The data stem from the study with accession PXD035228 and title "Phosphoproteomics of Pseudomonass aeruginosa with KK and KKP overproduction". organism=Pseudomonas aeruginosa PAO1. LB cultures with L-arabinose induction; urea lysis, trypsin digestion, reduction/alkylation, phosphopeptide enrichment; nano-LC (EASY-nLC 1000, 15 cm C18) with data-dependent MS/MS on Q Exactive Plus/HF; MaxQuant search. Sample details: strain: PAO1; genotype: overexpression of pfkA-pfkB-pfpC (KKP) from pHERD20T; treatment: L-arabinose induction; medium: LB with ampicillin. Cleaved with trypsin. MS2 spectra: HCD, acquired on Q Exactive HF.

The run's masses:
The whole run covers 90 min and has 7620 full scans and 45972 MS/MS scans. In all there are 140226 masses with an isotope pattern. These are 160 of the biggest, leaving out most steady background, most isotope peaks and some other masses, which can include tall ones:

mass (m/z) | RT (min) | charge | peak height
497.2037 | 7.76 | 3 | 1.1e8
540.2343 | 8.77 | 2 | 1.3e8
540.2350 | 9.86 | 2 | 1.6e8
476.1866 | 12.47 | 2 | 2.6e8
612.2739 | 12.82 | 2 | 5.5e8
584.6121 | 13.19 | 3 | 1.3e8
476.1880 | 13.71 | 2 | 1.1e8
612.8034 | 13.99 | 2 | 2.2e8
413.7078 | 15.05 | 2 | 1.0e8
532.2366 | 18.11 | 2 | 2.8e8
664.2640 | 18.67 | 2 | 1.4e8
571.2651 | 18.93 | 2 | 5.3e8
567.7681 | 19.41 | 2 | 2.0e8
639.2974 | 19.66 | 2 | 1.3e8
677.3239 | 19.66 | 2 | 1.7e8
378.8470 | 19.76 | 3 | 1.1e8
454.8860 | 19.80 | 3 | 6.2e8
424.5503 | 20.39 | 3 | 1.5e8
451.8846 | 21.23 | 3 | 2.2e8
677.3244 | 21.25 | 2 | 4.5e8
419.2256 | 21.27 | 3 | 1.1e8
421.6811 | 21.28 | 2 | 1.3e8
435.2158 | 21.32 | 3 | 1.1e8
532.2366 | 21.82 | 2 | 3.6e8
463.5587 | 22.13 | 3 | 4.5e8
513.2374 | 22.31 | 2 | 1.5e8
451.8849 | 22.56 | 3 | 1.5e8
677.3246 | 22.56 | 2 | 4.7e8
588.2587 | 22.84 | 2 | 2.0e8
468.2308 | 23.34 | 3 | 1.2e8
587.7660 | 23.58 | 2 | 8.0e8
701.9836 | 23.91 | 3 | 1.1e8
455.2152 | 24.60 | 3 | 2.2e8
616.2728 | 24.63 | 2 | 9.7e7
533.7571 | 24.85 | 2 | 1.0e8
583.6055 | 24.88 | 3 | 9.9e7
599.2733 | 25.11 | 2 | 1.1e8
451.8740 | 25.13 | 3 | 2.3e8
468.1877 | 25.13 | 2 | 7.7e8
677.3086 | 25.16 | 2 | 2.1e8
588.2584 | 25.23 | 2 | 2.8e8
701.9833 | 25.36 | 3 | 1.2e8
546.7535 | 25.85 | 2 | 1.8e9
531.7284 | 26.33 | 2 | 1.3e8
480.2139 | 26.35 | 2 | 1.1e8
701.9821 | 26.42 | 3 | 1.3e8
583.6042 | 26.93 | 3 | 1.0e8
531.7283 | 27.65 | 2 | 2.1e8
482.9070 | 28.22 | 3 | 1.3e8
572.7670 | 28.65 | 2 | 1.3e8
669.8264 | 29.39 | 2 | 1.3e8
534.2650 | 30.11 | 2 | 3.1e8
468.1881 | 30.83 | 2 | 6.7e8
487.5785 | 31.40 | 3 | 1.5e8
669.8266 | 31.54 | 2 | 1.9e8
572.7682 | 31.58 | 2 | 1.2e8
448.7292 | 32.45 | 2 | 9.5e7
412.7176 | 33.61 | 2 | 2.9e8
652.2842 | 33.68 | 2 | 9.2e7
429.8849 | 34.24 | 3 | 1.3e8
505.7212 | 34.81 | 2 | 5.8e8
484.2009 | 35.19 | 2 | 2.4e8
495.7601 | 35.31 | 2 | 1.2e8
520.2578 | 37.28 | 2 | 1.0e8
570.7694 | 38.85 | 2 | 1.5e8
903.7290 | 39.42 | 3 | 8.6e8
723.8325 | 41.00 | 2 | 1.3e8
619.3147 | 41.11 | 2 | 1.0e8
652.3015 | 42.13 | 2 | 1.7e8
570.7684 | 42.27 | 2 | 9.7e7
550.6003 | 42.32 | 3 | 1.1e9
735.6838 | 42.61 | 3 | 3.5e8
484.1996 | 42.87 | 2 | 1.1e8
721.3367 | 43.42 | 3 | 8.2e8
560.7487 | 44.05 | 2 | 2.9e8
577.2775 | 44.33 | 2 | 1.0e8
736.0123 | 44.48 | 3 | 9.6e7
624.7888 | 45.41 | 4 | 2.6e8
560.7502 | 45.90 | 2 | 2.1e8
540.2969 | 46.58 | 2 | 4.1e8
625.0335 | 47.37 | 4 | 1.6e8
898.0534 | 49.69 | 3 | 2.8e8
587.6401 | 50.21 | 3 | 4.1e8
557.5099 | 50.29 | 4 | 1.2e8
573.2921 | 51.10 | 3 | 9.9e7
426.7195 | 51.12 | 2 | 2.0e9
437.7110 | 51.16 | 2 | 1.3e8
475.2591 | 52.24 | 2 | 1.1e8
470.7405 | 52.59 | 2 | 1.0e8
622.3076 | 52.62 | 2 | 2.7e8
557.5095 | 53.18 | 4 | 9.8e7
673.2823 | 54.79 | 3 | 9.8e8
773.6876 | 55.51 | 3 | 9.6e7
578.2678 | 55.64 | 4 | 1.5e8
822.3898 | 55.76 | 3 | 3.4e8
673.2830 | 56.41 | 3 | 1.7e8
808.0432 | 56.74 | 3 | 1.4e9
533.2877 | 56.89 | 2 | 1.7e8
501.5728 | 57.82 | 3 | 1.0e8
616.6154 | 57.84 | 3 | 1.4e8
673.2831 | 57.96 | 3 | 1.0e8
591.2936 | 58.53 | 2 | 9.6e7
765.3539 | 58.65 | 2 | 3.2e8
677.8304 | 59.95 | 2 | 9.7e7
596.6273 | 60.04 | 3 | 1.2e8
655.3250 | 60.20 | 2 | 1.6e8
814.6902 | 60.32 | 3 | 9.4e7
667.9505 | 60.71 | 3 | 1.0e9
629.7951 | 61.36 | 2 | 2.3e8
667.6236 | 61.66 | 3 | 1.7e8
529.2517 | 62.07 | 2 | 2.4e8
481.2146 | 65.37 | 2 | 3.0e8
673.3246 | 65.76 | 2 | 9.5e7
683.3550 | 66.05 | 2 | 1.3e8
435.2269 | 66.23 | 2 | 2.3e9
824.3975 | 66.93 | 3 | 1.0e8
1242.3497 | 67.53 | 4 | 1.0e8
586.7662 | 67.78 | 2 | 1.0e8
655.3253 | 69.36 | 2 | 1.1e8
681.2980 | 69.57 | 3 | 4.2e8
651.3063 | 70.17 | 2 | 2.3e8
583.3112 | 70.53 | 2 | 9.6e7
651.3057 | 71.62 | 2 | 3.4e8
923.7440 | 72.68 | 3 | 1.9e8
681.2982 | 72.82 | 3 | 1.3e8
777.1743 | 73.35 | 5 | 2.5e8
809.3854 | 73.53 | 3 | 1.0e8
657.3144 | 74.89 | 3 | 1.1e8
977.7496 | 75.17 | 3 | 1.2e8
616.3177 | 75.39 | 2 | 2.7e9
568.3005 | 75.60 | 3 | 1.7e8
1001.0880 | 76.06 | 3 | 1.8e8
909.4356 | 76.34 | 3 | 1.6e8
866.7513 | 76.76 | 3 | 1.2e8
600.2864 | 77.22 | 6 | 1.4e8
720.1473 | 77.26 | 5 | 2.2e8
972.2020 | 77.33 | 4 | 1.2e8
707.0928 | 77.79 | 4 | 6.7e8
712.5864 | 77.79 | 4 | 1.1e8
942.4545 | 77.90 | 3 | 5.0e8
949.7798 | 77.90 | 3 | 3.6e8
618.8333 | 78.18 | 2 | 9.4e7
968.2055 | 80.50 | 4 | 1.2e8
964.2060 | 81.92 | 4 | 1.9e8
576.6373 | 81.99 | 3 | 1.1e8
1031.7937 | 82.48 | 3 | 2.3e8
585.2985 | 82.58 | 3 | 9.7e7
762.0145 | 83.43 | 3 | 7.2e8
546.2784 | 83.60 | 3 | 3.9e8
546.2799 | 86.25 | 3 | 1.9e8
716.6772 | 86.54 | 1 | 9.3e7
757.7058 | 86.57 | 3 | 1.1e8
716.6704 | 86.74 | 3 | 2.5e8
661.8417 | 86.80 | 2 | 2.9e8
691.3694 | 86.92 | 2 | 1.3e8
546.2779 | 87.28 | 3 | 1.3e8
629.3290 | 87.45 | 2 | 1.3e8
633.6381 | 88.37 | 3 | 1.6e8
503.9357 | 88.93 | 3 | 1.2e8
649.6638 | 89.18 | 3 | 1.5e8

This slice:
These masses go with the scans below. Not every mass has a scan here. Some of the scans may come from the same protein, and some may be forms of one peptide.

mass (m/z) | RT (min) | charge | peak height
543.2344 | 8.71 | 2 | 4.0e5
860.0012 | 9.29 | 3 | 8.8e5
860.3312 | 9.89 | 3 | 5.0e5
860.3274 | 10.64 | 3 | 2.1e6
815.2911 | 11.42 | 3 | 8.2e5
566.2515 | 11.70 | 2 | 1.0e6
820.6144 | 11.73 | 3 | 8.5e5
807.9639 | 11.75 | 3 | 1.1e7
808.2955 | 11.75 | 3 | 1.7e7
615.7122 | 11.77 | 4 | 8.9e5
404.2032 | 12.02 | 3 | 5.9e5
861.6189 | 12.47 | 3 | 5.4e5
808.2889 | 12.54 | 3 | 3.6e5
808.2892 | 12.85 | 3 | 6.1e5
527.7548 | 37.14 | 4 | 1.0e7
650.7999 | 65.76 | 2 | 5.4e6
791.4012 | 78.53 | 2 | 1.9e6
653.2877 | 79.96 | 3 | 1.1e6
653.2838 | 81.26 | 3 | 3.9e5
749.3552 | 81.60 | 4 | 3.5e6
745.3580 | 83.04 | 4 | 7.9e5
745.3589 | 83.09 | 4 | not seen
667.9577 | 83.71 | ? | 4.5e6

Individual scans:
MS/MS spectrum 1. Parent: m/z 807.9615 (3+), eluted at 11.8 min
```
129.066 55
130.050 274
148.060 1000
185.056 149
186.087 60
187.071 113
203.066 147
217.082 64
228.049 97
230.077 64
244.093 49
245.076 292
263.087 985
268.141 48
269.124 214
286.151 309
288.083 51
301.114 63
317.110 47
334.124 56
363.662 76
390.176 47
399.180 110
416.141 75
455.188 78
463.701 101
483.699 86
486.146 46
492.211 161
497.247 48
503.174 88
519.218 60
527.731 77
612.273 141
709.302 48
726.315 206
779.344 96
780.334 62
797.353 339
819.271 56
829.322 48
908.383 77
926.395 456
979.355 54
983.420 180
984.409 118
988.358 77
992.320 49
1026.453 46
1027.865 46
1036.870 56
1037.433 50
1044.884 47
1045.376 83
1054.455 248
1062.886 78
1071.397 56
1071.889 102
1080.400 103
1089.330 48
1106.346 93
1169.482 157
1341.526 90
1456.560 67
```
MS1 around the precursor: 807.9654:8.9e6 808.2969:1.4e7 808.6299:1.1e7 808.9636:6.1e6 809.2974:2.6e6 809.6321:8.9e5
Annotated peaks: 129.066 is internal GA; 130.050 is y1-H2O; 148.060 is y1; 185.056 is internal SD-H2O; 186.087 is internal NA; 187.071 is internal EG; 203.066 is internal SD; 230.077 is internal ND; 244.093 is internal GAD; 245.076 is y2-H2O; 263.087 is y2; 268.141 is b2-H2O; 269.124 is b2-NH3; 286.151 is b2; 288.083 is internal DGD; 301.114 is internal DNA; 317.110 is internal DNS; 334.124 is y3; 363.662 is b6++; 390.176 is b7-H2O++; 399.180 is b7++; 416.141 is internal DNAD; 455.188 is b8-NH3++; 463.701 is b8++; 483.699 is b9-NH3++; 492.211 is b9++; 497.247 is b4; 519.218 is b10-NH3++; 527.731 is b10++; 612.273 is b5; 726.315 is b6; 779.344 is b7-H2O; 780.334 is b7-NH3; 797.353 is b7; 829.322 is b16++; 908.383 is b8-H2O; 926.395 is b8; 979.355 is b19-NH3++; 983.420 is b9; 1026.453 is a10; 1037.433 is b10-NH3; 1044.884 is b20++; 1054.455 is b10; 1071.397 is b21-H2O++; 1071.889 is b21-NH3++; 1080.400 is b21++; 1169.482 is b11; 1341.526 is b13; 1456.560 is b14
Possible identities:
1. ERPNDNAEGADGDDNSDSDNADE (99%)
From: Small ribosomal subunit protein bS6 (rpsF, Q9HUM9)

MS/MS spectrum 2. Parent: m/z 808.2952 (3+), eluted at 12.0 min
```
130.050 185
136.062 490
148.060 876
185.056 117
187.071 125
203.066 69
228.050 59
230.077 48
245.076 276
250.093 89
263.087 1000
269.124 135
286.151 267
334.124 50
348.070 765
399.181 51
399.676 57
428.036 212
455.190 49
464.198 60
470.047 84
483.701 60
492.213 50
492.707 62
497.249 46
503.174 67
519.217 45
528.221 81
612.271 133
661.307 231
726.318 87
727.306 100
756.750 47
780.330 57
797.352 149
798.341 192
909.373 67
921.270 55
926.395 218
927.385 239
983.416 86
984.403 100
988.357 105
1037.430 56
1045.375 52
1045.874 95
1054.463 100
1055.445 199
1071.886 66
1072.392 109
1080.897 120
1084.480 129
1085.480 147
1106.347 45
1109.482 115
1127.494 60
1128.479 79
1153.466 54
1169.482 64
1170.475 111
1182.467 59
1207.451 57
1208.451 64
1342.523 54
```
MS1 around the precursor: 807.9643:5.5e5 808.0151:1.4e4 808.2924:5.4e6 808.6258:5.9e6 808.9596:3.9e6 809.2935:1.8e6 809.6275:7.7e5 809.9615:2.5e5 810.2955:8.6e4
Compared with scan 1, this peptide measures about 1.00 Da heavier. The peaks in common include scan 1's b2, b4, b5, y1, y2 and y3. Moved by the same mass, divided by the ion's charge: that scan's b6 to 727.306, b7 to 798.341, b7++ to 399.676, b8 to 927.385, b8++ to 464.198.
Annotated peaks: 130.050 is y1-H2O; 148.060 is y1; 185.056 is internal SD-H2O; 187.071 is internal N(+0.98)A; 203.066 is internal SD; 230.077 is internal ND; 245.076 is y2-H2O; 263.087 is y2; 269.124 is b2-NH3; 286.151 is b2; 334.124 is y3; 399.676 is b7++; 455.190 is b8-H2O++; 464.198 is b8++; 483.701 is b9-H2O++; 492.707 is b9++; 497.249 is b4; 519.217 is b10-H2O++; 528.221 is b10++; 612.271 is b5; 727.306 is b6; 780.330 is b7-H2O; 798.341 is b7; 909.373 is b8-H2O; 927.385 is b8; 984.403 is b9; 988.357 is b19++; 1037.430 is b10-H2O; 1045.375 is b20++; 1045.874 is b20++ 13C; 1055.445 is b10; 1071.886 is b21-H2O++; 1072.392 is b21-NH3++; 1080.897 is b21++; 1170.475 is b11; 1342.523 is b13
Possible identities:
1. ERPNDN(+0.98)AEGADGDDNSDSDNADE (95%)
From: Small ribosomal subunit protein bS6 (rpsF, Q9HUM9)

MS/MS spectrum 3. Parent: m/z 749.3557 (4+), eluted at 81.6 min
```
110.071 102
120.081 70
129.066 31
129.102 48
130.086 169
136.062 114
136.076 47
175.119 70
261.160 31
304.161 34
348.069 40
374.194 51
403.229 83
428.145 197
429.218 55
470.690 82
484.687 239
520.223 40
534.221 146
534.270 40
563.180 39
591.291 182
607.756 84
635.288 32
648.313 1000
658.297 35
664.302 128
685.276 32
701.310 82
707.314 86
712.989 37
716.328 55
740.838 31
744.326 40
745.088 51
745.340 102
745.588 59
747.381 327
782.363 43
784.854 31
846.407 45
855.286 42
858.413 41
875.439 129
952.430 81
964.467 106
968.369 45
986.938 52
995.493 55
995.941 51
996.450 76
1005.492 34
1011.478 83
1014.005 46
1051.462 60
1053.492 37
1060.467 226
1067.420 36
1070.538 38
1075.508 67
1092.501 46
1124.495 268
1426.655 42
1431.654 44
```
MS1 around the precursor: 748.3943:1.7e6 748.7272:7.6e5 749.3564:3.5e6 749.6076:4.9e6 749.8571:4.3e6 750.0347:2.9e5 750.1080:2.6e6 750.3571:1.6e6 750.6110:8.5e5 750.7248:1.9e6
Annotated peaks: 110.071 is immonium H; 120.081 is immonium F; 136.076 is immonium Y; 175.119 is y1; 261.160 is internal FL; 304.161 is y2; 374.194 is y7++; 403.229 is y3; 428.145 is b5++; 429.218 is y8-H2O++; 484.687 is b6++; 534.221 is b7++; 534.270 is y4; 591.291 is y5; 607.756 is b8++; 635.288 is b14+++; 648.313 is y6; 664.302 is b9++; 685.276 is internal PDQSEQ; 707.314 is b16+++; 716.328 is y13++; 745.088 is parent-NH3++++; 745.340 is parent-NH3++++ 13C; 745.588 is parent-NH3++++ 13C2; 747.381 is y7; 782.363 is b11++; 784.854 is y14++; 855.286 is b5; 858.413 is y8-NH3; 875.439 is y8; 952.430 is b14++; 964.467 is y17++; 968.369 is b6; 986.938 is b15-H2O++; 995.941 is b15++; 996.450 is b15++ 13C; 1005.492 is y18-NH3++; 1014.005 is y18++; 1051.462 is b16-H2O++; 1060.467 is b16++; 1070.538 is y19++; 1124.495 is b17++; 1426.655 is b10; 1431.654 is y13
Possible identities:
1. (+42.01)-M(+15.99)RHY(+79.97)EIVFLVHPDQSEQVGGMVER (85%)
2. something unlisted (15%)
From: Small ribosomal subunit protein bS6 (rpsF, Q9HUM9)

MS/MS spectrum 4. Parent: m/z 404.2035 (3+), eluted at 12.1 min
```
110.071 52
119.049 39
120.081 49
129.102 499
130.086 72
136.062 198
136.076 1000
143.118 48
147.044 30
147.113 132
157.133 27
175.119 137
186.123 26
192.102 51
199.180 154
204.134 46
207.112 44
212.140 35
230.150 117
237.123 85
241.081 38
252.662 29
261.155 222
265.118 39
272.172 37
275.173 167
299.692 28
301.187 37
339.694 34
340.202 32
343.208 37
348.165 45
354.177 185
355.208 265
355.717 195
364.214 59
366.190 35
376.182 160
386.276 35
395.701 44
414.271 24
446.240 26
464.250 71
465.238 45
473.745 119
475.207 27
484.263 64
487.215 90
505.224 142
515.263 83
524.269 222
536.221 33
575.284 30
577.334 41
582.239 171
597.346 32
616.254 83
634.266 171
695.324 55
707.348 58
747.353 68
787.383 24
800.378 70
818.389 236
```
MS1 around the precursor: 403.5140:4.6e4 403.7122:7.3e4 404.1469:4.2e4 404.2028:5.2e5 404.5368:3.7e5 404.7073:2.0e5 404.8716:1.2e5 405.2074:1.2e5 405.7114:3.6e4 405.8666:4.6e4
Annotated peaks: 129.102 is y1-H2O; 130.086 is y1-NH3; 136.076 is immonium Y; 147.113 is y1; 186.123 is y2-H2O; 204.134 is y2; 212.140 is internal TK-H2O; 230.150 is internal TK; 237.123 is a2; 261.155 is y3; 265.118 is b2; 301.187 is internal TKA; 376.182 is y4; 414.271 is internal TKAI; 446.240 is b4-H2O; 464.250 is b4; 473.745 is y9++; 487.215 is y5-H2O; 505.224 is y5; 515.263 is y10-H2O++; 524.269 is y10++; 577.334 is b5; 616.254 is y6-H2O; 634.266 is y6; 747.353 is y7; 800.378 is y8-H2O; 818.389 is y8
Possible identities:
1. YTKAIEEDGGK (99%)
From: Small ribosomal subunit protein bS6 (rpsF, Q9HUM9)

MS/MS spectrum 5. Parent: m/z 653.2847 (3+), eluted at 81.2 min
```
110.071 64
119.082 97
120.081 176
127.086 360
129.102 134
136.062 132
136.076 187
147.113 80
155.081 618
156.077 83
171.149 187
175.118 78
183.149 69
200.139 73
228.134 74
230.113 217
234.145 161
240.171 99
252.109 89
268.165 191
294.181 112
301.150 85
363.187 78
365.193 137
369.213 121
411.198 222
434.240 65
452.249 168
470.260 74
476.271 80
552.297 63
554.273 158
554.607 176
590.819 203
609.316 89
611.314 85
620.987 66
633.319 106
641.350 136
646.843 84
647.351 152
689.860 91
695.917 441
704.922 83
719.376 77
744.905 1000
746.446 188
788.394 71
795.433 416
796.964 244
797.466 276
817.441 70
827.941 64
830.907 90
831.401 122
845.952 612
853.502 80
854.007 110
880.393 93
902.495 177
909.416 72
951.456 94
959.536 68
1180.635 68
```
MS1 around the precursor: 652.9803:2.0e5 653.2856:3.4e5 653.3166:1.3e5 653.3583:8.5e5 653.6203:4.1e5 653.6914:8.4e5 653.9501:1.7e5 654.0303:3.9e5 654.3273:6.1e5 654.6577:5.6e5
Annotated peaks: 110.071 is immonium H; 120.081 is immonium F; 129.102 is y1-H2O; 136.076 is immonium Y; 147.113 is y1; 234.145 is y2; 252.109 is b3; 363.187 is y3; 365.193 is b4; 476.271 is y4; 609.316 is b6; 719.376 is y6; 788.394 is y7-H3PO4; 909.416 is b9; 951.456 is y8-H3PO4
Possible identities:
1. GHGIPFEGNYS(+79.97)GWLESK (85%)
2. something unlisted (15%)
From: Energy-dependent translational throttle protein EttA (ettA, Q9HVJ1)

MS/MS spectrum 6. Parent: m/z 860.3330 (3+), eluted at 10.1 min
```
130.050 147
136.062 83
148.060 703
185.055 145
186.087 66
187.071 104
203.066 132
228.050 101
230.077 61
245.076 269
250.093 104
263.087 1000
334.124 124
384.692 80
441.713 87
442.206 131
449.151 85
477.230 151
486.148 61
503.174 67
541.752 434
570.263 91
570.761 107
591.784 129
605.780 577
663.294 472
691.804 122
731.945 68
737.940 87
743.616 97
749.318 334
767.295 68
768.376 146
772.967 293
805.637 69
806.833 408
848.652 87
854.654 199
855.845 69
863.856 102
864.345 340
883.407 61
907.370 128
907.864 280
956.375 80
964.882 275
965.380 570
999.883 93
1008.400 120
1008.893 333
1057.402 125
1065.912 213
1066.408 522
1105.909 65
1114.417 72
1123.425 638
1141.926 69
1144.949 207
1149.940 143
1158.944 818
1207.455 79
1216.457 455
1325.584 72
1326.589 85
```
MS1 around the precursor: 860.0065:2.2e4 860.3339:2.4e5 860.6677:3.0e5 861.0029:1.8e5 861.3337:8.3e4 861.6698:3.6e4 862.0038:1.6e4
Against scan 2, the neutral mass is about 156.11 Da heavier. Shared peaks include scan 2's y1, y2 and y3. Moved by the same mass, divided by the ion's charge: that scan's b5 to 768.376 (b6 here), b20++ to 1123.425 (b21++ here), b21++ to 1158.944 (b22++ here).
Annotated peaks: 130.050 is y1-H2O; 148.060 is y1; 185.055 is internal SD-H2O; 186.087 is internal NA; 187.071 is internal EG; 203.066 is internal SD; 230.077 is internal ND; 245.076 is y2-H2O; 263.087 is y2; 334.124 is y3; 384.692 is b6++; 441.713 is b7++; 449.151 is y4; 477.230 is b8++; 541.752 is b9++; 570.263 is b10++; 570.761 is b10++ 13C; 605.780 is b11++; 663.294 is b12++; 691.804 is b13++; 749.318 is b14++; 768.376 is b6; 806.833 is b15++; 854.654 is parent-NH3+++; 863.856 is b16++; 907.370 is b17++; 956.375 is b18-NH3++; 964.882 is b18++; 965.380 is b18++ 13C; 999.883 is b19-NH3++; 1008.400 is b19++; 1057.402 is b20-NH3++; 1065.912 is b20++; 1066.408 is b20++ 13C; 1114.417 is b21-H2O++; 1123.425 is b21++; 1149.940 is b22-H2O++; 1158.944 is b22++; 1207.455 is b23-H2O++; 1216.457 is b23++; 1325.584 is b12; 1326.589 is b12 13C
Possible identities:
1. RERPNDNAEGADGDDNSDSDN(+0.98)ADE (55%)
2. RERPNDNAEGADGDDN(+0.98)SDSDNADE (45%)
From: Small ribosomal subunit protein bS6 (rpsF, Q9HUM9)

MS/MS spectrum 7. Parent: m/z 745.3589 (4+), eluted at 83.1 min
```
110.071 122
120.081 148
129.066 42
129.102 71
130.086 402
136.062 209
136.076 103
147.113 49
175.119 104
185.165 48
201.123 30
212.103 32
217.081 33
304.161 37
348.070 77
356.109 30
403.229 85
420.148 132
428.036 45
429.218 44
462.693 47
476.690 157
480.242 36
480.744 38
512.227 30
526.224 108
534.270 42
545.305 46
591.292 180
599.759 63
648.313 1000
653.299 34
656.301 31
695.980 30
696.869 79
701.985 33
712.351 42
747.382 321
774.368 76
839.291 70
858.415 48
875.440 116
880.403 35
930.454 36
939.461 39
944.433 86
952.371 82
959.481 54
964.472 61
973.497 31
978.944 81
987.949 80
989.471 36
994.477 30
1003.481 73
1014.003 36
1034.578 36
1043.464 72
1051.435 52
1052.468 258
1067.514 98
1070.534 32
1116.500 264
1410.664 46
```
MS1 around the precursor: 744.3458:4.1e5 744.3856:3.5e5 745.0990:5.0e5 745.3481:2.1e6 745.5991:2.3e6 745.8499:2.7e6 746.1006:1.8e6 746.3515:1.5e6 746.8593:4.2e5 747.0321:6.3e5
Relative to scan 3, this peptide measures about 15.99 Da lighter. Shared peaks include scan 3's y3, y4, y5, y6, y7, y8, y17++ and y18++. Moved by the same mass, divided by the ion's charge: scan 3's b5 to 839.291, b5++ to 420.148, b6 to 952.371, b6++ to 476.690, b7++ to 526.224.
Annotated peaks: 110.071 is immonium H; 120.081 is immonium F; 136.076 is immonium Y; 175.119 is y1; 217.081 is internal SE; 304.161 is y2; 403.229 is y3; 420.148 is b5++; 429.218 is y8-H2O++; 476.690 is b6++; 526.224 is b7++; 534.270 is y4; 591.292 is y5; 599.759 is b8++; 648.313 is y6; 656.301 is b9++; 701.985 is b16+++; 747.382 is y7; 774.368 is b11++; 839.291 is b5; 858.415 is y8-NH3; 875.440 is y8; 880.403 is b13++; 944.433 is b14++; 952.371 is b6; 964.472 is y17++; 978.944 is b15-H2O++; 987.949 is b15++; 1014.003 is y18++; 1043.464 is b16-H2O++; 1051.435 is b7; 1052.468 is b16++; 1116.500 is b17++; 1410.664 is b10
Possible identities:
1. (+42.01)-MRHY(+79.97)EIVFLVHPDQSEQVGGMVER (90%)
From: Small ribosomal subunit protein bS6 (rpsF, Q9HUM9)

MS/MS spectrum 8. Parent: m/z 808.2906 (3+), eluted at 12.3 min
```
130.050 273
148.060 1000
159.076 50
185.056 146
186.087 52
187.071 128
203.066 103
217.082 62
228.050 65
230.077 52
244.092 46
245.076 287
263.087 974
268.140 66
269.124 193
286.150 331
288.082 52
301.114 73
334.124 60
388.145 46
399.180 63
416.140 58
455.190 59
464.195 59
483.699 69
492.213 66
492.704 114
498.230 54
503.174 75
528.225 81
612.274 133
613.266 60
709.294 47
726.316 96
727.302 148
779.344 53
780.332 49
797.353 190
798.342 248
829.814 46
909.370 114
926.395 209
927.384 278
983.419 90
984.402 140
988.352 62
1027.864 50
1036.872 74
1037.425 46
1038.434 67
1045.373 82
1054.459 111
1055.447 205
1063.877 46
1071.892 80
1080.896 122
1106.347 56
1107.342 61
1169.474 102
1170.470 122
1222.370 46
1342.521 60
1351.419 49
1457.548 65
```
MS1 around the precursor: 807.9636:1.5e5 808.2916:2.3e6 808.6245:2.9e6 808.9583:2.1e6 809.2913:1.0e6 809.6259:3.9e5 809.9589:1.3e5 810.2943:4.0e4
Same precursor as scan 2 and at about the same time. Shared peaks include that scan's b11, b13, b19++, b20++, b21++, y1, y2 and y3.
Annotated peaks: 130.050 is y1-H2O; 148.060 is y1; 159.076 is internal N(+0.98)A-CO; 185.056 is internal SD-H2O; 186.087 is internal NA; 187.071 is internal N(+0.98)A; 203.066 is internal SD; 230.077 is internal ND; 244.092 is internal GAD; 245.076 is y2-H2O; 263.087 is y2; 268.140 is b2-H2O; 269.124 is b2-NH3; 286.150 is b2; 288.082 is internal DGD; 301.114 is internal DNA; 334.124 is y3; 388.145 is internal SDNA; 416.140 is internal NDN(+0.98)A; 455.190 is b8-H2O++; 464.195 is b8++; 483.699 is b9-H2O++; 492.704 is b9++; 528.225 is b10++; 612.274 is b5; 709.294 is b6-H2O; 727.302 is b6; 780.332 is b7-H2O; 798.342 is b7; 829.814 is b16++; 909.370 is b8-H2O; 927.384 is b8; 984.402 is b9; 988.352 is b19++; 1036.872 is b20-NH3++; 1037.425 is b10-H2O; 1045.373 is b20++; 1055.447 is b10; 1071.892 is b21-H2O++; 1080.896 is b21++; 1170.470 is b11; 1342.521 is b13; 1351.419 is y13-NH3; 1457.548 is b14
Possible identities:
1. ERPNDN(+0.98)AEGADGDDNSDSDNADE (50%)
2. ERPN(+0.98)DNAEGADGDDNSDSDNADE (40%)
From: Small ribosomal subunit protein bS6 (rpsF, Q9HUM9)

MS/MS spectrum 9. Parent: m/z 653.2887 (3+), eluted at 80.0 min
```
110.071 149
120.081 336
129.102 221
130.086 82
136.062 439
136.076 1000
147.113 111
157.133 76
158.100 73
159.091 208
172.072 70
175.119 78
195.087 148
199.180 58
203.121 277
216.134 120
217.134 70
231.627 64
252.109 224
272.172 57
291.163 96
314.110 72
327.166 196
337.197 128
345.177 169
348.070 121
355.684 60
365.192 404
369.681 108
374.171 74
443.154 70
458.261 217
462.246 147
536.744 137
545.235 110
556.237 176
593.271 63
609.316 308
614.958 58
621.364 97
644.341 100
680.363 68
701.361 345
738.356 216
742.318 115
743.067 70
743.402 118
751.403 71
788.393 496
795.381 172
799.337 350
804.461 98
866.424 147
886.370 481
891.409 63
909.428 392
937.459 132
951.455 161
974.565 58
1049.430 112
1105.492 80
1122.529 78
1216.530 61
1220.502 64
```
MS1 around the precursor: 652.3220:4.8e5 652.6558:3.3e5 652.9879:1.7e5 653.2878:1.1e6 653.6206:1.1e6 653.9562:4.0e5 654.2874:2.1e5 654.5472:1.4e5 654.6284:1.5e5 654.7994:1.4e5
Same precursor as scan 5. A modification may sit on another residue here, which would move the fragments between the two sites. Shared peaks include scan 5's b3, b4, b6, b9 and y1.
Annotated peaks: 110.071 is immonium H; 120.081 is immonium F; 129.102 is y1-H2O; 130.086 is y1-NH3; 136.076 is immonium Y; 147.113 is y1; 159.091 is immonium W; 172.072 is internal GN; 195.087 is b2; 216.134 is y2-H3PO4; 231.627 is b5++; 252.109 is b3; 314.110 is y2; 337.197 is a4; 345.177 is y3-H3PO4; 365.192 is b4; 369.681 is b7++; 374.171 is internal PFE; 443.154 is y3; 458.261 is y4-H3PO4; 462.246 is b5; 536.744 is b10++; 545.235 is internal PFEGN; 556.237 is y4; 609.316 is b6; 644.341 is y5-H3PO4; 701.361 is y6-H3PO4; 738.356 is b7; 742.318 is y5; 788.393 is y7-H3PO4; 795.381 is b8; 799.337 is y6; 886.370 is y7; 891.409 is b9-H2O; 909.428 is b9; 951.455 is y8-H3PO4; 1049.430 is y8; 1122.529 is y10-H3PO4; 1216.530 is b12; 1220.502 is y10
Possible identities:
1. GHGIPFEGNYSGWLES(+79.97)K (99%)
From: Energy-dependent translational throttle protein EttA (ettA, Q9HVJ1)

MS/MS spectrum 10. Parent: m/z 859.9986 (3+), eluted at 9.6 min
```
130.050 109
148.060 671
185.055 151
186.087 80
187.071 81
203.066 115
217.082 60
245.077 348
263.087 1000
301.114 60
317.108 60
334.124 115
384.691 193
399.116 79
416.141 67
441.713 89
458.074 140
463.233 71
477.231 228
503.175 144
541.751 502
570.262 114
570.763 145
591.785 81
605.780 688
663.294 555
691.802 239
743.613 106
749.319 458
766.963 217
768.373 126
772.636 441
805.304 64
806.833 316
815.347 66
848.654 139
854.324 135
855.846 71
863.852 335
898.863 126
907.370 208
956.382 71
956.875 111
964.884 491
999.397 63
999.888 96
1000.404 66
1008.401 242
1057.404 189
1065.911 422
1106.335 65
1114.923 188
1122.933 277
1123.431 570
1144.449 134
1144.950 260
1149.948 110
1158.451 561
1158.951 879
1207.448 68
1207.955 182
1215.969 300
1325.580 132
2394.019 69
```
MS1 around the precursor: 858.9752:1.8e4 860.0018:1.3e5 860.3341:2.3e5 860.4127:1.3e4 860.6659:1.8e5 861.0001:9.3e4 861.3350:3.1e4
Against scan 1, this peptide measures about 156.11 Da heavier. Shared peaks include scan 1's y1, y2 and y3. Moved by the same mass, divided by the ion's charge: scan 1's b5 to 768.373 (b6 here), b6++ to 441.713 (b7++ here), b7++ to 477.231 (b8++ here), b8++ to 541.751 (b9++ here), b9++ to 570.262 (b10++ here).
Annotated peaks: 130.050 is y1-H2O; 148.060 is y1; 185.055 is internal SD-H2O; 186.087 is internal NA; 187.071 is internal EG; 203.066 is internal SD; 245.077 is y2-H2O; 263.087 is y2; 301.114 is internal DNA; 317.108 is internal DNS; 334.124 is y3; 384.691 is b6++; 416.141 is internal DNAD; 441.713 is b7++; 477.231 is b8++; 541.751 is b9++; 570.262 is b10++; 570.763 is b10++ 13C; 605.780 is b11++; 663.294 is b12++; 691.802 is b13++; 749.319 is b14++; 768.373 is b6; 806.833 is b15++; 854.324 is parent-NH3+++; 863.852 is b16++; 898.863 is b17-NH3++; 907.370 is b17++; 964.884 is b18++; 999.397 is b19-H2O++; 999.888 is b19-NH3++; 1008.401 is b19++; 1057.404 is b20-NH3++; 1065.911 is b20++; 1122.933 is b21++; 1123.431 is b21++ 13C; 1149.948 is b22-NH3++; 1158.451 is b22++; 1158.951 is b22++ 13C; 1207.448 is b23-NH3++; 1207.955 is b23-NH3++ 13C; 1215.969 is b23++; 1325.580 is b12
Possible identities:
1. RERPNDNAEGADGDDNSDSDNADE (99%)
From: Small ribosomal subunit protein bS6 (rpsF, Q9HUM9)

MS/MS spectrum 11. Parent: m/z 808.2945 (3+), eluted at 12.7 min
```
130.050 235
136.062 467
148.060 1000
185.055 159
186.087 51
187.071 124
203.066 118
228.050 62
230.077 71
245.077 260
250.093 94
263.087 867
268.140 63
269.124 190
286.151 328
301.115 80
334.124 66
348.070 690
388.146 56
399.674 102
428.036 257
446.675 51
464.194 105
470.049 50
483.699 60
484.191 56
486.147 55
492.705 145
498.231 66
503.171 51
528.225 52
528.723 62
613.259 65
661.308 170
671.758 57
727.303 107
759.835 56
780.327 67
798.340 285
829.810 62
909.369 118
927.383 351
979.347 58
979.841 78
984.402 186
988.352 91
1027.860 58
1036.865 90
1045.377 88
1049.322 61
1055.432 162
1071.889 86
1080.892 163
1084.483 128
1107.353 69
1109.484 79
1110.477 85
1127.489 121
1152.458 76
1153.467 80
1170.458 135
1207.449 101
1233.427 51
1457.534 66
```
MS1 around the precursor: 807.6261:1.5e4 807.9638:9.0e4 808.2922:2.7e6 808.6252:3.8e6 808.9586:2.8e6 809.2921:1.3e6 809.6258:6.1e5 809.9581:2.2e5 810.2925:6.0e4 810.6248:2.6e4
The same precursor as scan 2. A modification may sit on another residue here, which would move the fragments between the two sites. Shared peaks include that scan's b10++, b11, b19++, b20++, b21++, y1, y2 and y3.
Annotated peaks: 130.050 is y1-H2O; 148.060 is y1; 185.055 is internal SD-H2O; 186.087 is internal NA; 187.071 is internal EG; 203.066 is internal SD; 230.077 is internal DN; 245.077 is y2-H2O; 263.087 is y2; 268.140 is b2-H2O; 269.124 is b2-NH3; 286.151 is b2; 301.115 is internal DNA; 334.124 is y3; 388.146 is internal SDNA; 399.674 is b7++; 464.194 is b8++; 483.699 is b9-H2O++; 484.191 is b9-NH3++; 492.705 is b9++; 498.231 is b4; 528.225 is b10++; 528.723 is b10++ 13C; 613.259 is b5; 671.758 is b13++; 727.303 is b6; 780.327 is b7-H2O; 798.340 is b7; 829.810 is b16++; 909.369 is b8-H2O; 927.383 is b8; 979.347 is b19-H2O++; 979.841 is b19-NH3++; 984.402 is b9; 988.352 is b19++; 1036.865 is b20-NH3++; 1045.377 is b20++; 1055.432 is b10; 1071.889 is b21-H2O++; 1080.892 is b21++; 1152.458 is b11-H2O; 1153.467 is b11-H2O 13C; 1170.458 is b11; 1457.534 is b14
Possible identities:
1. ERPN(+0.98)DNAEGADGDDNSDSDNADE (95%)
From: Small ribosomal subunit protein bS6 (rpsF, Q9HUM9)

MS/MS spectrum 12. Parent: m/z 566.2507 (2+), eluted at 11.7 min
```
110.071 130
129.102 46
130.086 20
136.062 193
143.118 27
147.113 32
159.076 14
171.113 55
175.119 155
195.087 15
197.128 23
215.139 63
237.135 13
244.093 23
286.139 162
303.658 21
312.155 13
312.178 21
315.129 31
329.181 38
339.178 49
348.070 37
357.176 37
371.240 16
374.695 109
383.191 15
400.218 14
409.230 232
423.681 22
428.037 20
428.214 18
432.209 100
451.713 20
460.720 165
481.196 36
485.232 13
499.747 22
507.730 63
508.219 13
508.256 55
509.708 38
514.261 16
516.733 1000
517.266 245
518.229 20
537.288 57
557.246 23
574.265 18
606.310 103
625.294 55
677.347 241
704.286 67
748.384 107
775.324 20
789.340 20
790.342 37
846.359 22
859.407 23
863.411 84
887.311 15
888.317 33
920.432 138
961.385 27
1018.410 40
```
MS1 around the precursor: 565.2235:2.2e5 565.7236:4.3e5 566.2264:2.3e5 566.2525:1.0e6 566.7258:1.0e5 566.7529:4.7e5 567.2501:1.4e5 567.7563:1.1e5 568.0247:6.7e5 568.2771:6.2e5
Annotated peaks: 110.071 is immonium H; 143.118 is a2; 171.113 is b2; 175.119 is y1; 244.093 is internal GDA; 286.139 is b3; 303.658 is y5-H3PO4++; 312.178 is y2; 315.129 is internal GDAA; 329.181 is a4; 339.178 is y6-H3PO4++; 357.176 is b4; 374.695 is y7-H3PO4++; 400.218 is a5; 409.230 is y3; 423.681 is y7++; 428.214 is b5; 432.209 is y8-H3PO4++; 460.720 is y9-H3PO4++; 481.196 is y8++; 509.708 is y9++; 517.266 is parent-H3PO4++; 537.288 is y4; 557.246 is parent-H2O++; 606.310 is y5-H3PO4; 625.294 is b7-H3PO4; 677.347 is y6-H3PO4; 704.286 is y5; 748.384 is y7-H3PO4; 775.324 is y6; 846.359 is y7; 859.407 is b9-H3PO4; 863.411 is y8-H3PO4; 920.432 is y9-H3PO4; 961.385 is y8; 1018.410 is y9
Possible identities:
1. LGDAAS(+79.97)QPHR (99%)
From: Energy-dependent translational throttle protein EttA (ettA, Q9HVJ1)

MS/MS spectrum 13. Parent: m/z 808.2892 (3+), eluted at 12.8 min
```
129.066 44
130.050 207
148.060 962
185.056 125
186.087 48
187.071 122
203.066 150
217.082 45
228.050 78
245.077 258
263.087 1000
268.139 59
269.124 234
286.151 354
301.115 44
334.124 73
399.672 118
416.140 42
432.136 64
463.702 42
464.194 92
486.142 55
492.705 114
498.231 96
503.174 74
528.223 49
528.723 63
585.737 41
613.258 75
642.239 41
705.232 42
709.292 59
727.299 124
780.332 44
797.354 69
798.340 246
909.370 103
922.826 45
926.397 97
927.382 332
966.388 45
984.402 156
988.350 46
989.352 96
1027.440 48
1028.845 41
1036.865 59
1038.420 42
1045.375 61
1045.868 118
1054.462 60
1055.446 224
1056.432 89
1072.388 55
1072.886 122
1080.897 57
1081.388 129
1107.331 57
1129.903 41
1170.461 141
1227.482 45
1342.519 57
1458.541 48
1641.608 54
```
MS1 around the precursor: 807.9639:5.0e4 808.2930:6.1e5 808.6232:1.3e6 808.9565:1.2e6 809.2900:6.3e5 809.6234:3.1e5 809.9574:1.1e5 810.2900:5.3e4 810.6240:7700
Same precursor as scan 11 and at about the same time. Recurring here: scan 11's b10++, b11, b19++, b20++, b21++, y1, y2 and y3.
Annotated peaks: 129.066 is internal GA; 130.050 is y1-H2O; 148.060 is y1; 185.056 is internal SD-H2O; 186.087 is internal NA; 187.071 is internal EG; 203.066 is internal SD; 245.077 is y2-H2O; 263.087 is y2; 268.139 is b2-H2O; 269.124 is b2-NH3; 286.151 is b2; 301.115 is internal DNA; 334.124 is y3; 399.672 is b7++; 416.140 is internal N(+0.98)DNA; 432.136 is internal DDNS; 464.194 is b8++; 492.705 is b9++; 498.231 is b4; 528.223 is b10++; 528.723 is b10++ 13C; 585.737 is b11++; 613.258 is b5; 642.239 is internal PN(+0.98)DNAE; 709.292 is b6-H2O; 727.299 is b6; 780.332 is b7-H2O; 798.340 is b7; 909.370 is b8-H2O; 927.382 is b8; 966.388 is b9-H2O; 984.402 is b9; 988.350 is b19++; 1027.440 is a10; 1036.865 is b20-NH3++; 1038.420 is b10-NH3; 1045.375 is b20++; 1045.868 is b20++ 13C; 1055.446 is b10; 1072.388 is b21-NH3++; 1072.886 is b21-NH3++ 13C; 1080.897 is b21++; 1129.903 is b22-NH3++; 1170.461 is b11; 1227.482 is b12; 1342.519 is b13
Possible identities:
1. ERPN(+0.98)DNAEGADGDDNSDSDNADE (95%)
From: Small ribosomal subunit protein bS6 (rpsF, Q9HUM9)

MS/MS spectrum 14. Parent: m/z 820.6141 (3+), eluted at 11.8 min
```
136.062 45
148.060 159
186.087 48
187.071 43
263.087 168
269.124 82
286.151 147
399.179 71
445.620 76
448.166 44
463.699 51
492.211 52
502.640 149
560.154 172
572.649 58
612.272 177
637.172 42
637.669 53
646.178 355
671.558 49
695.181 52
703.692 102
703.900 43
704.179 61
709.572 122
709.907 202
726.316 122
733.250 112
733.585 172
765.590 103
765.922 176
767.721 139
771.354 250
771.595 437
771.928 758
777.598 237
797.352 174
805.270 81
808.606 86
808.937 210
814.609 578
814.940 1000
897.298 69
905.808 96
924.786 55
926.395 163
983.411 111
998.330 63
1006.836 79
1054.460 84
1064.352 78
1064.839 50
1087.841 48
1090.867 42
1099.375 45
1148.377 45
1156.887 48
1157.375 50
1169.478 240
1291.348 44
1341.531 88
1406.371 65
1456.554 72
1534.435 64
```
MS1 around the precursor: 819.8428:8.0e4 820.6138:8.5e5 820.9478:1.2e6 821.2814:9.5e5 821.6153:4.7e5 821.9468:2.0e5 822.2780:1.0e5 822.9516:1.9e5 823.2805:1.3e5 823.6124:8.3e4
Relative to scan 1, the neutral mass is about 37.96 Da heavier. Shared peaks include scan 1's b9, b9++, b10, b11, b13, b14, y1 and y2. Shifted by that mass, divided by the ion's charge: scan 1's b21++ to 1099.375.
Annotated peaks: 148.060 is y1; 186.087 is internal NA; 187.071 is internal EG; 263.087 is y2; 269.124 is b2-NH3; 286.151 is b2; 399.179 is b7++; 448.166 is y4; 463.699 is b8++; 492.211 is b9++; 612.272 is b5; 726.316 is b6; 777.598 is y22+++; 797.352 is b7; 814.609 is parent-H2O+++; 814.940 is parent-NH3+++; 897.298 is b17-NH3++; 905.808 is b17++; 926.395 is b8; 983.411 is b9; 998.330 is b19-NH3++; 1006.836 is b19++; 1054.460 is b10; 1090.867 is b21-NH3++; 1099.375 is b21++; 1148.377 is b22-NH3++; 1156.887 is b22++; 1157.375 is y22-NH3++; 1169.478 is b11; 1291.348 is y12; 1341.531 is b13; 1406.371 is y13; 1456.554 is b14; 1534.435 is y15
Possible identities:
1. ERPNDNAEGADGDDNSDSDNADE with a calcium ion in place of two protons (+37.947 Da); the site is not settled (90%)
From: Small ribosomal subunit protein bS6 (rpsF, Q9HUM9)

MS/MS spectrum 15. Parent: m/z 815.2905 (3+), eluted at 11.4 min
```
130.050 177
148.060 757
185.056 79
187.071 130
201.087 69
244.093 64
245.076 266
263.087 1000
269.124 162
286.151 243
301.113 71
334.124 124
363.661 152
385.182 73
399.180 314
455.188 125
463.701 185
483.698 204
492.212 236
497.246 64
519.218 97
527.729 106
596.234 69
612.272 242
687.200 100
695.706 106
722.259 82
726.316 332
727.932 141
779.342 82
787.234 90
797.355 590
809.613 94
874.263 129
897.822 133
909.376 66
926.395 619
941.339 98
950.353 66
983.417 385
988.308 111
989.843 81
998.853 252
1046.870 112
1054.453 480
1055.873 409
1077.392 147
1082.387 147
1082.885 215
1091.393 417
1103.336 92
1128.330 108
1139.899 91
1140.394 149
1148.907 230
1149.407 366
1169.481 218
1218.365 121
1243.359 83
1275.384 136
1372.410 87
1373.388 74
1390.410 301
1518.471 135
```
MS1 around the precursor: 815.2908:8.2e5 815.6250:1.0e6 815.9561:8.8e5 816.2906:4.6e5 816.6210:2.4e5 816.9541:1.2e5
Compared with scan 1, this peptide measures about 21.99 Da heavier. The peaks in common include scan 1's b9, b9++, b10, b10++, b11, y1, y2 and y3. Moved by the same mass, divided by the ion's charge: that scan's b20++ to 1055.873, b21++ to 1091.393.
Annotated peaks: 130.050 is y1-H2O; 148.060 is y1; 187.071 is internal EG; 201.087 is internal AE; 244.093 is internal GAD; 245.076 is y2-H2O; 263.087 is y2; 269.124 is b2-NH3; 286.151 is b2; 301.113 is internal DNA; 334.124 is y3; 363.661 is b6++; 399.180 is b7++; 455.188 is b8-NH3++; 463.701 is b8++; 483.698 is b9-NH3++; 492.212 is b9++; 497.246 is b4; 519.218 is b10-NH3++; 527.729 is b10++; 612.272 is b5; 726.316 is b6; 779.342 is b7-H2O; 787.234 is y7; 797.355 is b7; 809.613 is parent-NH3+++; 874.263 is y8; 897.822 is b17++; 909.376 is b8-NH3; 926.395 is b8; 941.339 is b18++; 983.417 is b9; 988.308 is y9; 989.843 is b19-H2O++; 998.853 is b19++; 1046.870 is b20-H2O++; 1054.453 is b10; 1055.873 is b20++; 1082.387 is b21-H2O++; 1082.885 is b21-NH3++; 1091.393 is b21++; 1103.336 is y10; 1139.899 is b22-H2O++; 1140.394 is b22-NH3++; 1148.907 is b22++; 1149.407 is y22-NH3++; 1169.481 is b11; 1218.365 is y11; 1275.384 is y12; 1372.410 is y13-H2O; 1373.388 is y13-NH3; 1390.410 is y13; 1518.471 is y15
Possible identities:
1. ERPNDNAEGADGDDNSDSDNADE with a sodium ion in place of a proton (+21.982 Da) (unlocalised) (90%)
From: Small ribosomal subunit protein bS6 (rpsF, Q9HUM9)

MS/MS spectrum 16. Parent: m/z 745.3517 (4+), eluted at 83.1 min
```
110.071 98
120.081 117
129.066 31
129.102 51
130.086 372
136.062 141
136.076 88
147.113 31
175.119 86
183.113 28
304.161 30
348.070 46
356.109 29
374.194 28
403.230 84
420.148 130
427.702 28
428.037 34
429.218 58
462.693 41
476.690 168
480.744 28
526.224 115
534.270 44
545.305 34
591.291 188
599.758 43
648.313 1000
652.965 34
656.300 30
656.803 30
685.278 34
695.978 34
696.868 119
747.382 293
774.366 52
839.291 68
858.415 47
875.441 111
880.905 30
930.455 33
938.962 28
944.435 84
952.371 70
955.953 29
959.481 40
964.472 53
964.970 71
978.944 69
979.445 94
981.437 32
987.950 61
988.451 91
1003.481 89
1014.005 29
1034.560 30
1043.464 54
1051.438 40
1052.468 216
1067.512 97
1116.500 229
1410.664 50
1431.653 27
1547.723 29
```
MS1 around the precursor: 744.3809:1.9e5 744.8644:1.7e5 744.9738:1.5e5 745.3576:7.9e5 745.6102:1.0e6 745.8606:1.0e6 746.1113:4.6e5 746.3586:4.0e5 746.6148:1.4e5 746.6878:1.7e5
The same precursor as scan 7 and at about the same time. Shared peaks include scan 7's y3, y4, y5, y6, y7, y8, y17++ and y18++.
Annotated peaks: 110.071 is immonium H; 120.081 is immonium F; 136.076 is immonium Y; 175.119 is y1; 304.161 is y2; 374.194 is y7++; 403.230 is y3; 420.148 is b5++; 429.218 is y8-H2O++; 476.690 is b6++; 526.224 is b7++; 534.270 is y4; 591.291 is y5; 599.758 is b8++; 648.313 is y6; 656.300 is b9++; 656.803 is b9++ 13C; 685.278 is internal PDQSEQ; 747.382 is y7; 774.366 is b11++; 839.291 is b5; 858.415 is y8-NH3; 875.441 is y8; 944.435 is b14++; 952.371 is b6; 955.953 is y17-NH3++; 964.472 is y17++; 964.970 is y17++ 13C; 978.944 is b15-H2O++; 979.445 is b15-NH3++; 987.950 is b15++; 988.451 is b15++ 13C; 1014.005 is y18++; 1043.464 is b16-H2O++; 1051.438 is b7; 1052.468 is b16++; 1116.500 is b17++; 1410.664 is b10; 1431.653 is y13; 1547.723 is b11
Possible identities:
1. (+42.01)-MRHY(+79.97)EIVFLVHPDQSEQVGGMVER (99%)
From: Small ribosomal subunit protein bS6 (rpsF, Q9HUM9)

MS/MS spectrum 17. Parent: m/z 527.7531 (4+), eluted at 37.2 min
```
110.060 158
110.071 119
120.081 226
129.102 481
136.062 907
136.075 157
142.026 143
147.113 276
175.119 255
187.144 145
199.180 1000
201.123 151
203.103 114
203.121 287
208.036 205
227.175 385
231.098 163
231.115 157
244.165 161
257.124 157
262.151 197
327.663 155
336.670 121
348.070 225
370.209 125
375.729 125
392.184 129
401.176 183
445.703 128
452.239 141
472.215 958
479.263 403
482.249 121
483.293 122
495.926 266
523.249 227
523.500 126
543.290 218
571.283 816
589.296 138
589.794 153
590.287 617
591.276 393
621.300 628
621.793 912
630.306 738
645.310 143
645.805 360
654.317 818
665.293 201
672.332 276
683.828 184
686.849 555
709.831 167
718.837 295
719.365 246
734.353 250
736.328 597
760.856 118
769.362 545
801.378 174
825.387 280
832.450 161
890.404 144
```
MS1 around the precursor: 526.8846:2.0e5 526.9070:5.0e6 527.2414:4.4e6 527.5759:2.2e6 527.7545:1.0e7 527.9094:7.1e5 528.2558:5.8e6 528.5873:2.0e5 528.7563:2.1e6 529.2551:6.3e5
Annotated peaks: 175.119 is y1; 262.151 is y2; 327.663 is b6-H2O++; 336.670 is b6++; 392.184 is b7-H2O++; 401.176 is b3; 472.215 is b4; 482.249 is y8++; 523.249 is parent-H2O++++; 523.500 is parent-NH3++++; 543.290 is a5; 571.283 is b5; 590.287 is y10++; 591.276 is y5; 645.805 is y11-NH3++; 654.317 is y11++; 672.332 is b6; 709.831 is y12-H2O++; 718.837 is y12++; 719.365 is y6; 769.362 is y13++; 801.378 is b7; 832.450 is y7
Possible identities:
1. RDEAVTEQSEMLKAEESR (99%)
From: Small ribosomal subunit protein bS6 (rpsF, Q9HUM9)

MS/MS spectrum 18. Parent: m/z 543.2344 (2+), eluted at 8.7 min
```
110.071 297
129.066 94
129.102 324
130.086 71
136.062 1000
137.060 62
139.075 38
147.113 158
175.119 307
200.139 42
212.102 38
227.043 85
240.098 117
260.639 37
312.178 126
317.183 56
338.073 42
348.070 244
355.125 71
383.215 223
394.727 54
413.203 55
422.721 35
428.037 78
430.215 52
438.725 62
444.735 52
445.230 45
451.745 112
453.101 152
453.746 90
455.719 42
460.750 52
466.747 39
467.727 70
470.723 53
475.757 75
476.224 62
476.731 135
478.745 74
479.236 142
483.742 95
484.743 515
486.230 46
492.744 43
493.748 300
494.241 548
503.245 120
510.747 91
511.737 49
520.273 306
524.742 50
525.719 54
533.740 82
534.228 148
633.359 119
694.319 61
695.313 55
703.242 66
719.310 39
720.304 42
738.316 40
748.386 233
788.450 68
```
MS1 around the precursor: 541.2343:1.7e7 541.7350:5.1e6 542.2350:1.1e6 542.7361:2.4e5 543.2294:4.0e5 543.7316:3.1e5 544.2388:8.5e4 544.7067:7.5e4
Annotated peaks: 110.071 is immonium H; 175.119 is y1; 240.098 is b2-H3PO4; 260.639 is y4++; 312.178 is y2; 317.183 is y5++; 338.073 is b2; 355.125 is b3-H3PO4; 383.215 is y3; 430.215 is y7-NH3++; 438.725 is y7++; 453.101 is b3; 494.241 is parent-H3PO4++; 503.245 is y4-NH3; 520.273 is y4; 534.228 is parent-H2O++; 633.359 is y5; 703.242 is b5; 748.386 is y6
Possible identities:
1. (+42.01)-S(+79.97)QDIHAHR (99%)
From: GMP synthase [glutamine-hydrolyzing] (guaA, Q9HXM6)

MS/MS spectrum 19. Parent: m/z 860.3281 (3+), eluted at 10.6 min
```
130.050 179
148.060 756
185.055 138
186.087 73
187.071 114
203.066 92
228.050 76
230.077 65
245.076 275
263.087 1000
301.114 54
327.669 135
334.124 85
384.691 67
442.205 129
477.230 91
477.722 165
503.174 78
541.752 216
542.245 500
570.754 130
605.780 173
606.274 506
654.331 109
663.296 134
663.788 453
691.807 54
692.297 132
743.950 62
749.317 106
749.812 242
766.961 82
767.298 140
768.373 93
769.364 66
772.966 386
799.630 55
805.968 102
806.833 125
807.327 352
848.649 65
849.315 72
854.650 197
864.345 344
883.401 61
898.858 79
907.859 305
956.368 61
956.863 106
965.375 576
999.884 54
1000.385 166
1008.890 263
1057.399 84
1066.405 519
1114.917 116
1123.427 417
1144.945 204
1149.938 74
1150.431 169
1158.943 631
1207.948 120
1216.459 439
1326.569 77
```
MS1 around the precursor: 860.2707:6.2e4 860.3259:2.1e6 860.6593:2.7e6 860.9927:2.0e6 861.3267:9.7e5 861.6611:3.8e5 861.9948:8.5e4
Against scan 10, this peptide measures about 0.99 Da heavier. Recurring here: that scan's y1, y2 and y3. Moved by the same mass, divided by the ion's charge: that scan's b6 to 769.364, b7++ to 442.205, b8++ to 477.722, b9++ to 542.245, b10++ to 570.754.
Annotated peaks: 130.050 is y1-H2O; 148.060 is y1; 185.055 is internal SD-H2O; 186.087 is internal NA; 187.071 is internal EG; 203.066 is internal SD; 230.077 is internal DN; 245.076 is y2-H2O; 263.087 is y2; 301.114 is internal DNA; 327.669 is b5++; 334.124 is y3; 442.205 is b7++; 477.722 is b8++; 542.245 is b9++; 570.754 is b10++; 606.274 is b11++; 654.331 is b5; 663.788 is b12++; 692.297 is b13++; 749.812 is b14++; 769.364 is b6; 807.327 is b15++; 854.650 is parent-NH3+++; 864.345 is b16++; 883.401 is b7; 898.858 is b17-H2O++; 907.859 is b17++; 956.368 is b18-H2O++; 956.863 is b18-NH3++; 965.375 is b18++; 999.884 is b19-H2O++; 1000.385 is b19-NH3++; 1008.890 is b19++; 1057.399 is b20-H2O++; 1066.405 is b20++; 1114.917 is b21-NH3++; 1123.427 is b21++; 1149.938 is b22-H2O++; 1150.431 is b22-NH3++; 1158.943 is b22++; 1207.948 is b23-NH3++; 1216.459 is b23++; 1326.569 is b12
Possible identities:
1. RERPN(+0.98)DNAEGADGDDNSDSDNADE (60%)
2. RERPNDN(+0.98)AEGADGDDNSDSDNADE (40%)
From: Small ribosomal subunit protein bS6 (rpsF, Q9HUM9)

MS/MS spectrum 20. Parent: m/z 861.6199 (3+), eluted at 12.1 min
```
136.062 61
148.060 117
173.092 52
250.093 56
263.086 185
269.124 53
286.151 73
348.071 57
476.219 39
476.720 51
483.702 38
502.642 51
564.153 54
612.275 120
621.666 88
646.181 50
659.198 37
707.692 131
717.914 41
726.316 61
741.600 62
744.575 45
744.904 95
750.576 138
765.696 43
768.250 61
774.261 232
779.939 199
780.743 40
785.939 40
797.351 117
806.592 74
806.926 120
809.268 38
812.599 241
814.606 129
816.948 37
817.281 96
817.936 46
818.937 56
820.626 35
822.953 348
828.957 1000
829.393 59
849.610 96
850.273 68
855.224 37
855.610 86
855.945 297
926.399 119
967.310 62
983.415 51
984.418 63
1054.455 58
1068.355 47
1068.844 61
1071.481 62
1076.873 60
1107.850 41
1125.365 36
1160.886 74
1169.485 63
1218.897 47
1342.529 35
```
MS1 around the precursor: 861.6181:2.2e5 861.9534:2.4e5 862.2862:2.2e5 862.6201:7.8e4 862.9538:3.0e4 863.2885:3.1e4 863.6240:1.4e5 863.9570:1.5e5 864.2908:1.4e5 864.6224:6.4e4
Annotated peaks: 148.060 is y1; 263.086 is y2; 269.124 is b2-NH3; 286.151 is b2; 483.702 is b9-NH3++; 612.275 is b5; 726.316 is b6; 797.351 is b7; 855.610 is parent-NH3+++; 855.945 is parent-NH3+++ 13C; 926.399 is b8; 983.415 is b9; 984.418 is b9 13C; 1054.455 is b10; 1169.485 is b11
Possible identities:
1. ERPNDNAEGADGDDNS(+79.97)DS(+79.97)DNADE selected as M+1 (70%)
2. ERPNDNAEGADGDDN(+0.98)S(+79.97)DS(+79.97)DNADE (10%)
3. ERPNDNAEGADGDDNS(+79.97)DS(+79.97)DN(+0.98)ADE (10%)
From: Small ribosomal subunit protein bS6 (rpsF, Q9HUM9)

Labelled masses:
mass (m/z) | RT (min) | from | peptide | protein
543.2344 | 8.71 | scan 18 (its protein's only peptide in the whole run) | (+42.01)-S(+79.97)QDIHAHR | guaA (rests on one peptide)
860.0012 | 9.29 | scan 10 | RERPNDNAEGADGDDNSDSDNADE | rpsF
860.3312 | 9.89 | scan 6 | RERPNDNAEGADGDDNSDSDN(+0.98)ADE (site uncertain) | rpsF
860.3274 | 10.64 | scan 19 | RERPN(+0.98)DNAEGADGDDNSDSDNADE (site uncertain) | rpsF
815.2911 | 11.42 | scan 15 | ERPNDNAEGADGDDNSDSDNADE with a sodium ion in place of a proton (+21.982 Da); the site is not settled | rpsF
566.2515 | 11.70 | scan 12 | LGDAAS(+79.97)QPHR | ettA
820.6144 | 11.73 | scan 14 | ERPNDNAEGADGDDNSDSDNADE and a calcium ion in place of two protons (+37.947 Da), position not fixed by the fragments | rpsF
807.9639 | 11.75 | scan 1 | ERPNDNAEGADGDDNSDSDNADE | rpsF
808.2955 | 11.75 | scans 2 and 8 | ERPNDN(+0.98)AEGADGDDNSDSDNADE | rpsF
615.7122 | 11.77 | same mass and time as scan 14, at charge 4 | ERPNDNAEGADGDDNSDSDNADE with a calcium ion in place of two protons (+37.947 Da) (unlocalised) | rpsF
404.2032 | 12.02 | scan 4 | YTKAIEEDGGK | rpsF
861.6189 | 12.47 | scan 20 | ERPNDNAEGADGDDNS(+79.97)DS(+79.97)DNADE selected as M+1 (uncertain) | rpsF
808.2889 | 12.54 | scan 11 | ERPN(+0.98)DNAEGADGDDNSDSDNADE | rpsF
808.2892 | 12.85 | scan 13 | ERPN(+0.98)DNAEGADGDDNSDSDNADE | rpsF
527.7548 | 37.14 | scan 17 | RDEAVTEQSEMLKAEESR | rpsF
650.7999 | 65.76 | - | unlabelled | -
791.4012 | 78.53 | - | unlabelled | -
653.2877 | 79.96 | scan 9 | GHGIPFEGNYSGWLES(+79.97)K | ettA
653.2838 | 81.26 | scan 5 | GHGIPFEGNYS(+79.97)GWLESK | ettA
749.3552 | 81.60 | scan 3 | (+42.01)-M(+15.99)RHY(+79.97)EIVFLVHPDQSEQVGGMVER | rpsF
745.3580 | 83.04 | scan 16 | (+42.01)-MRHY(+79.97)EIVFLVHPDQSEQVGGMVER | rpsF
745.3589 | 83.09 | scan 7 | (+42.01)-MRHY(+79.97)EIVFLVHPDQSEQVGGMVER | rpsF
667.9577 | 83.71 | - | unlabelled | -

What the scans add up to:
- Scans 1, 2, 3, 4, 6, 7, 8, 10, 11, 13, 14, 15, 16, 17, 19 and 20: 5 peptides of Small ribosomal subunit protein bS6 (rpsF, Q9HUM9). These scans cover residues 1-35, 92-109 and 116-139 of its 139 residues.
- Scans 5, 9 and 12: 2 peptides of Energy-dependent translational throttle protein EttA (ettA, Q9HVJ1). These scans cover residues 235-251 and 538-547 of its 554 residues.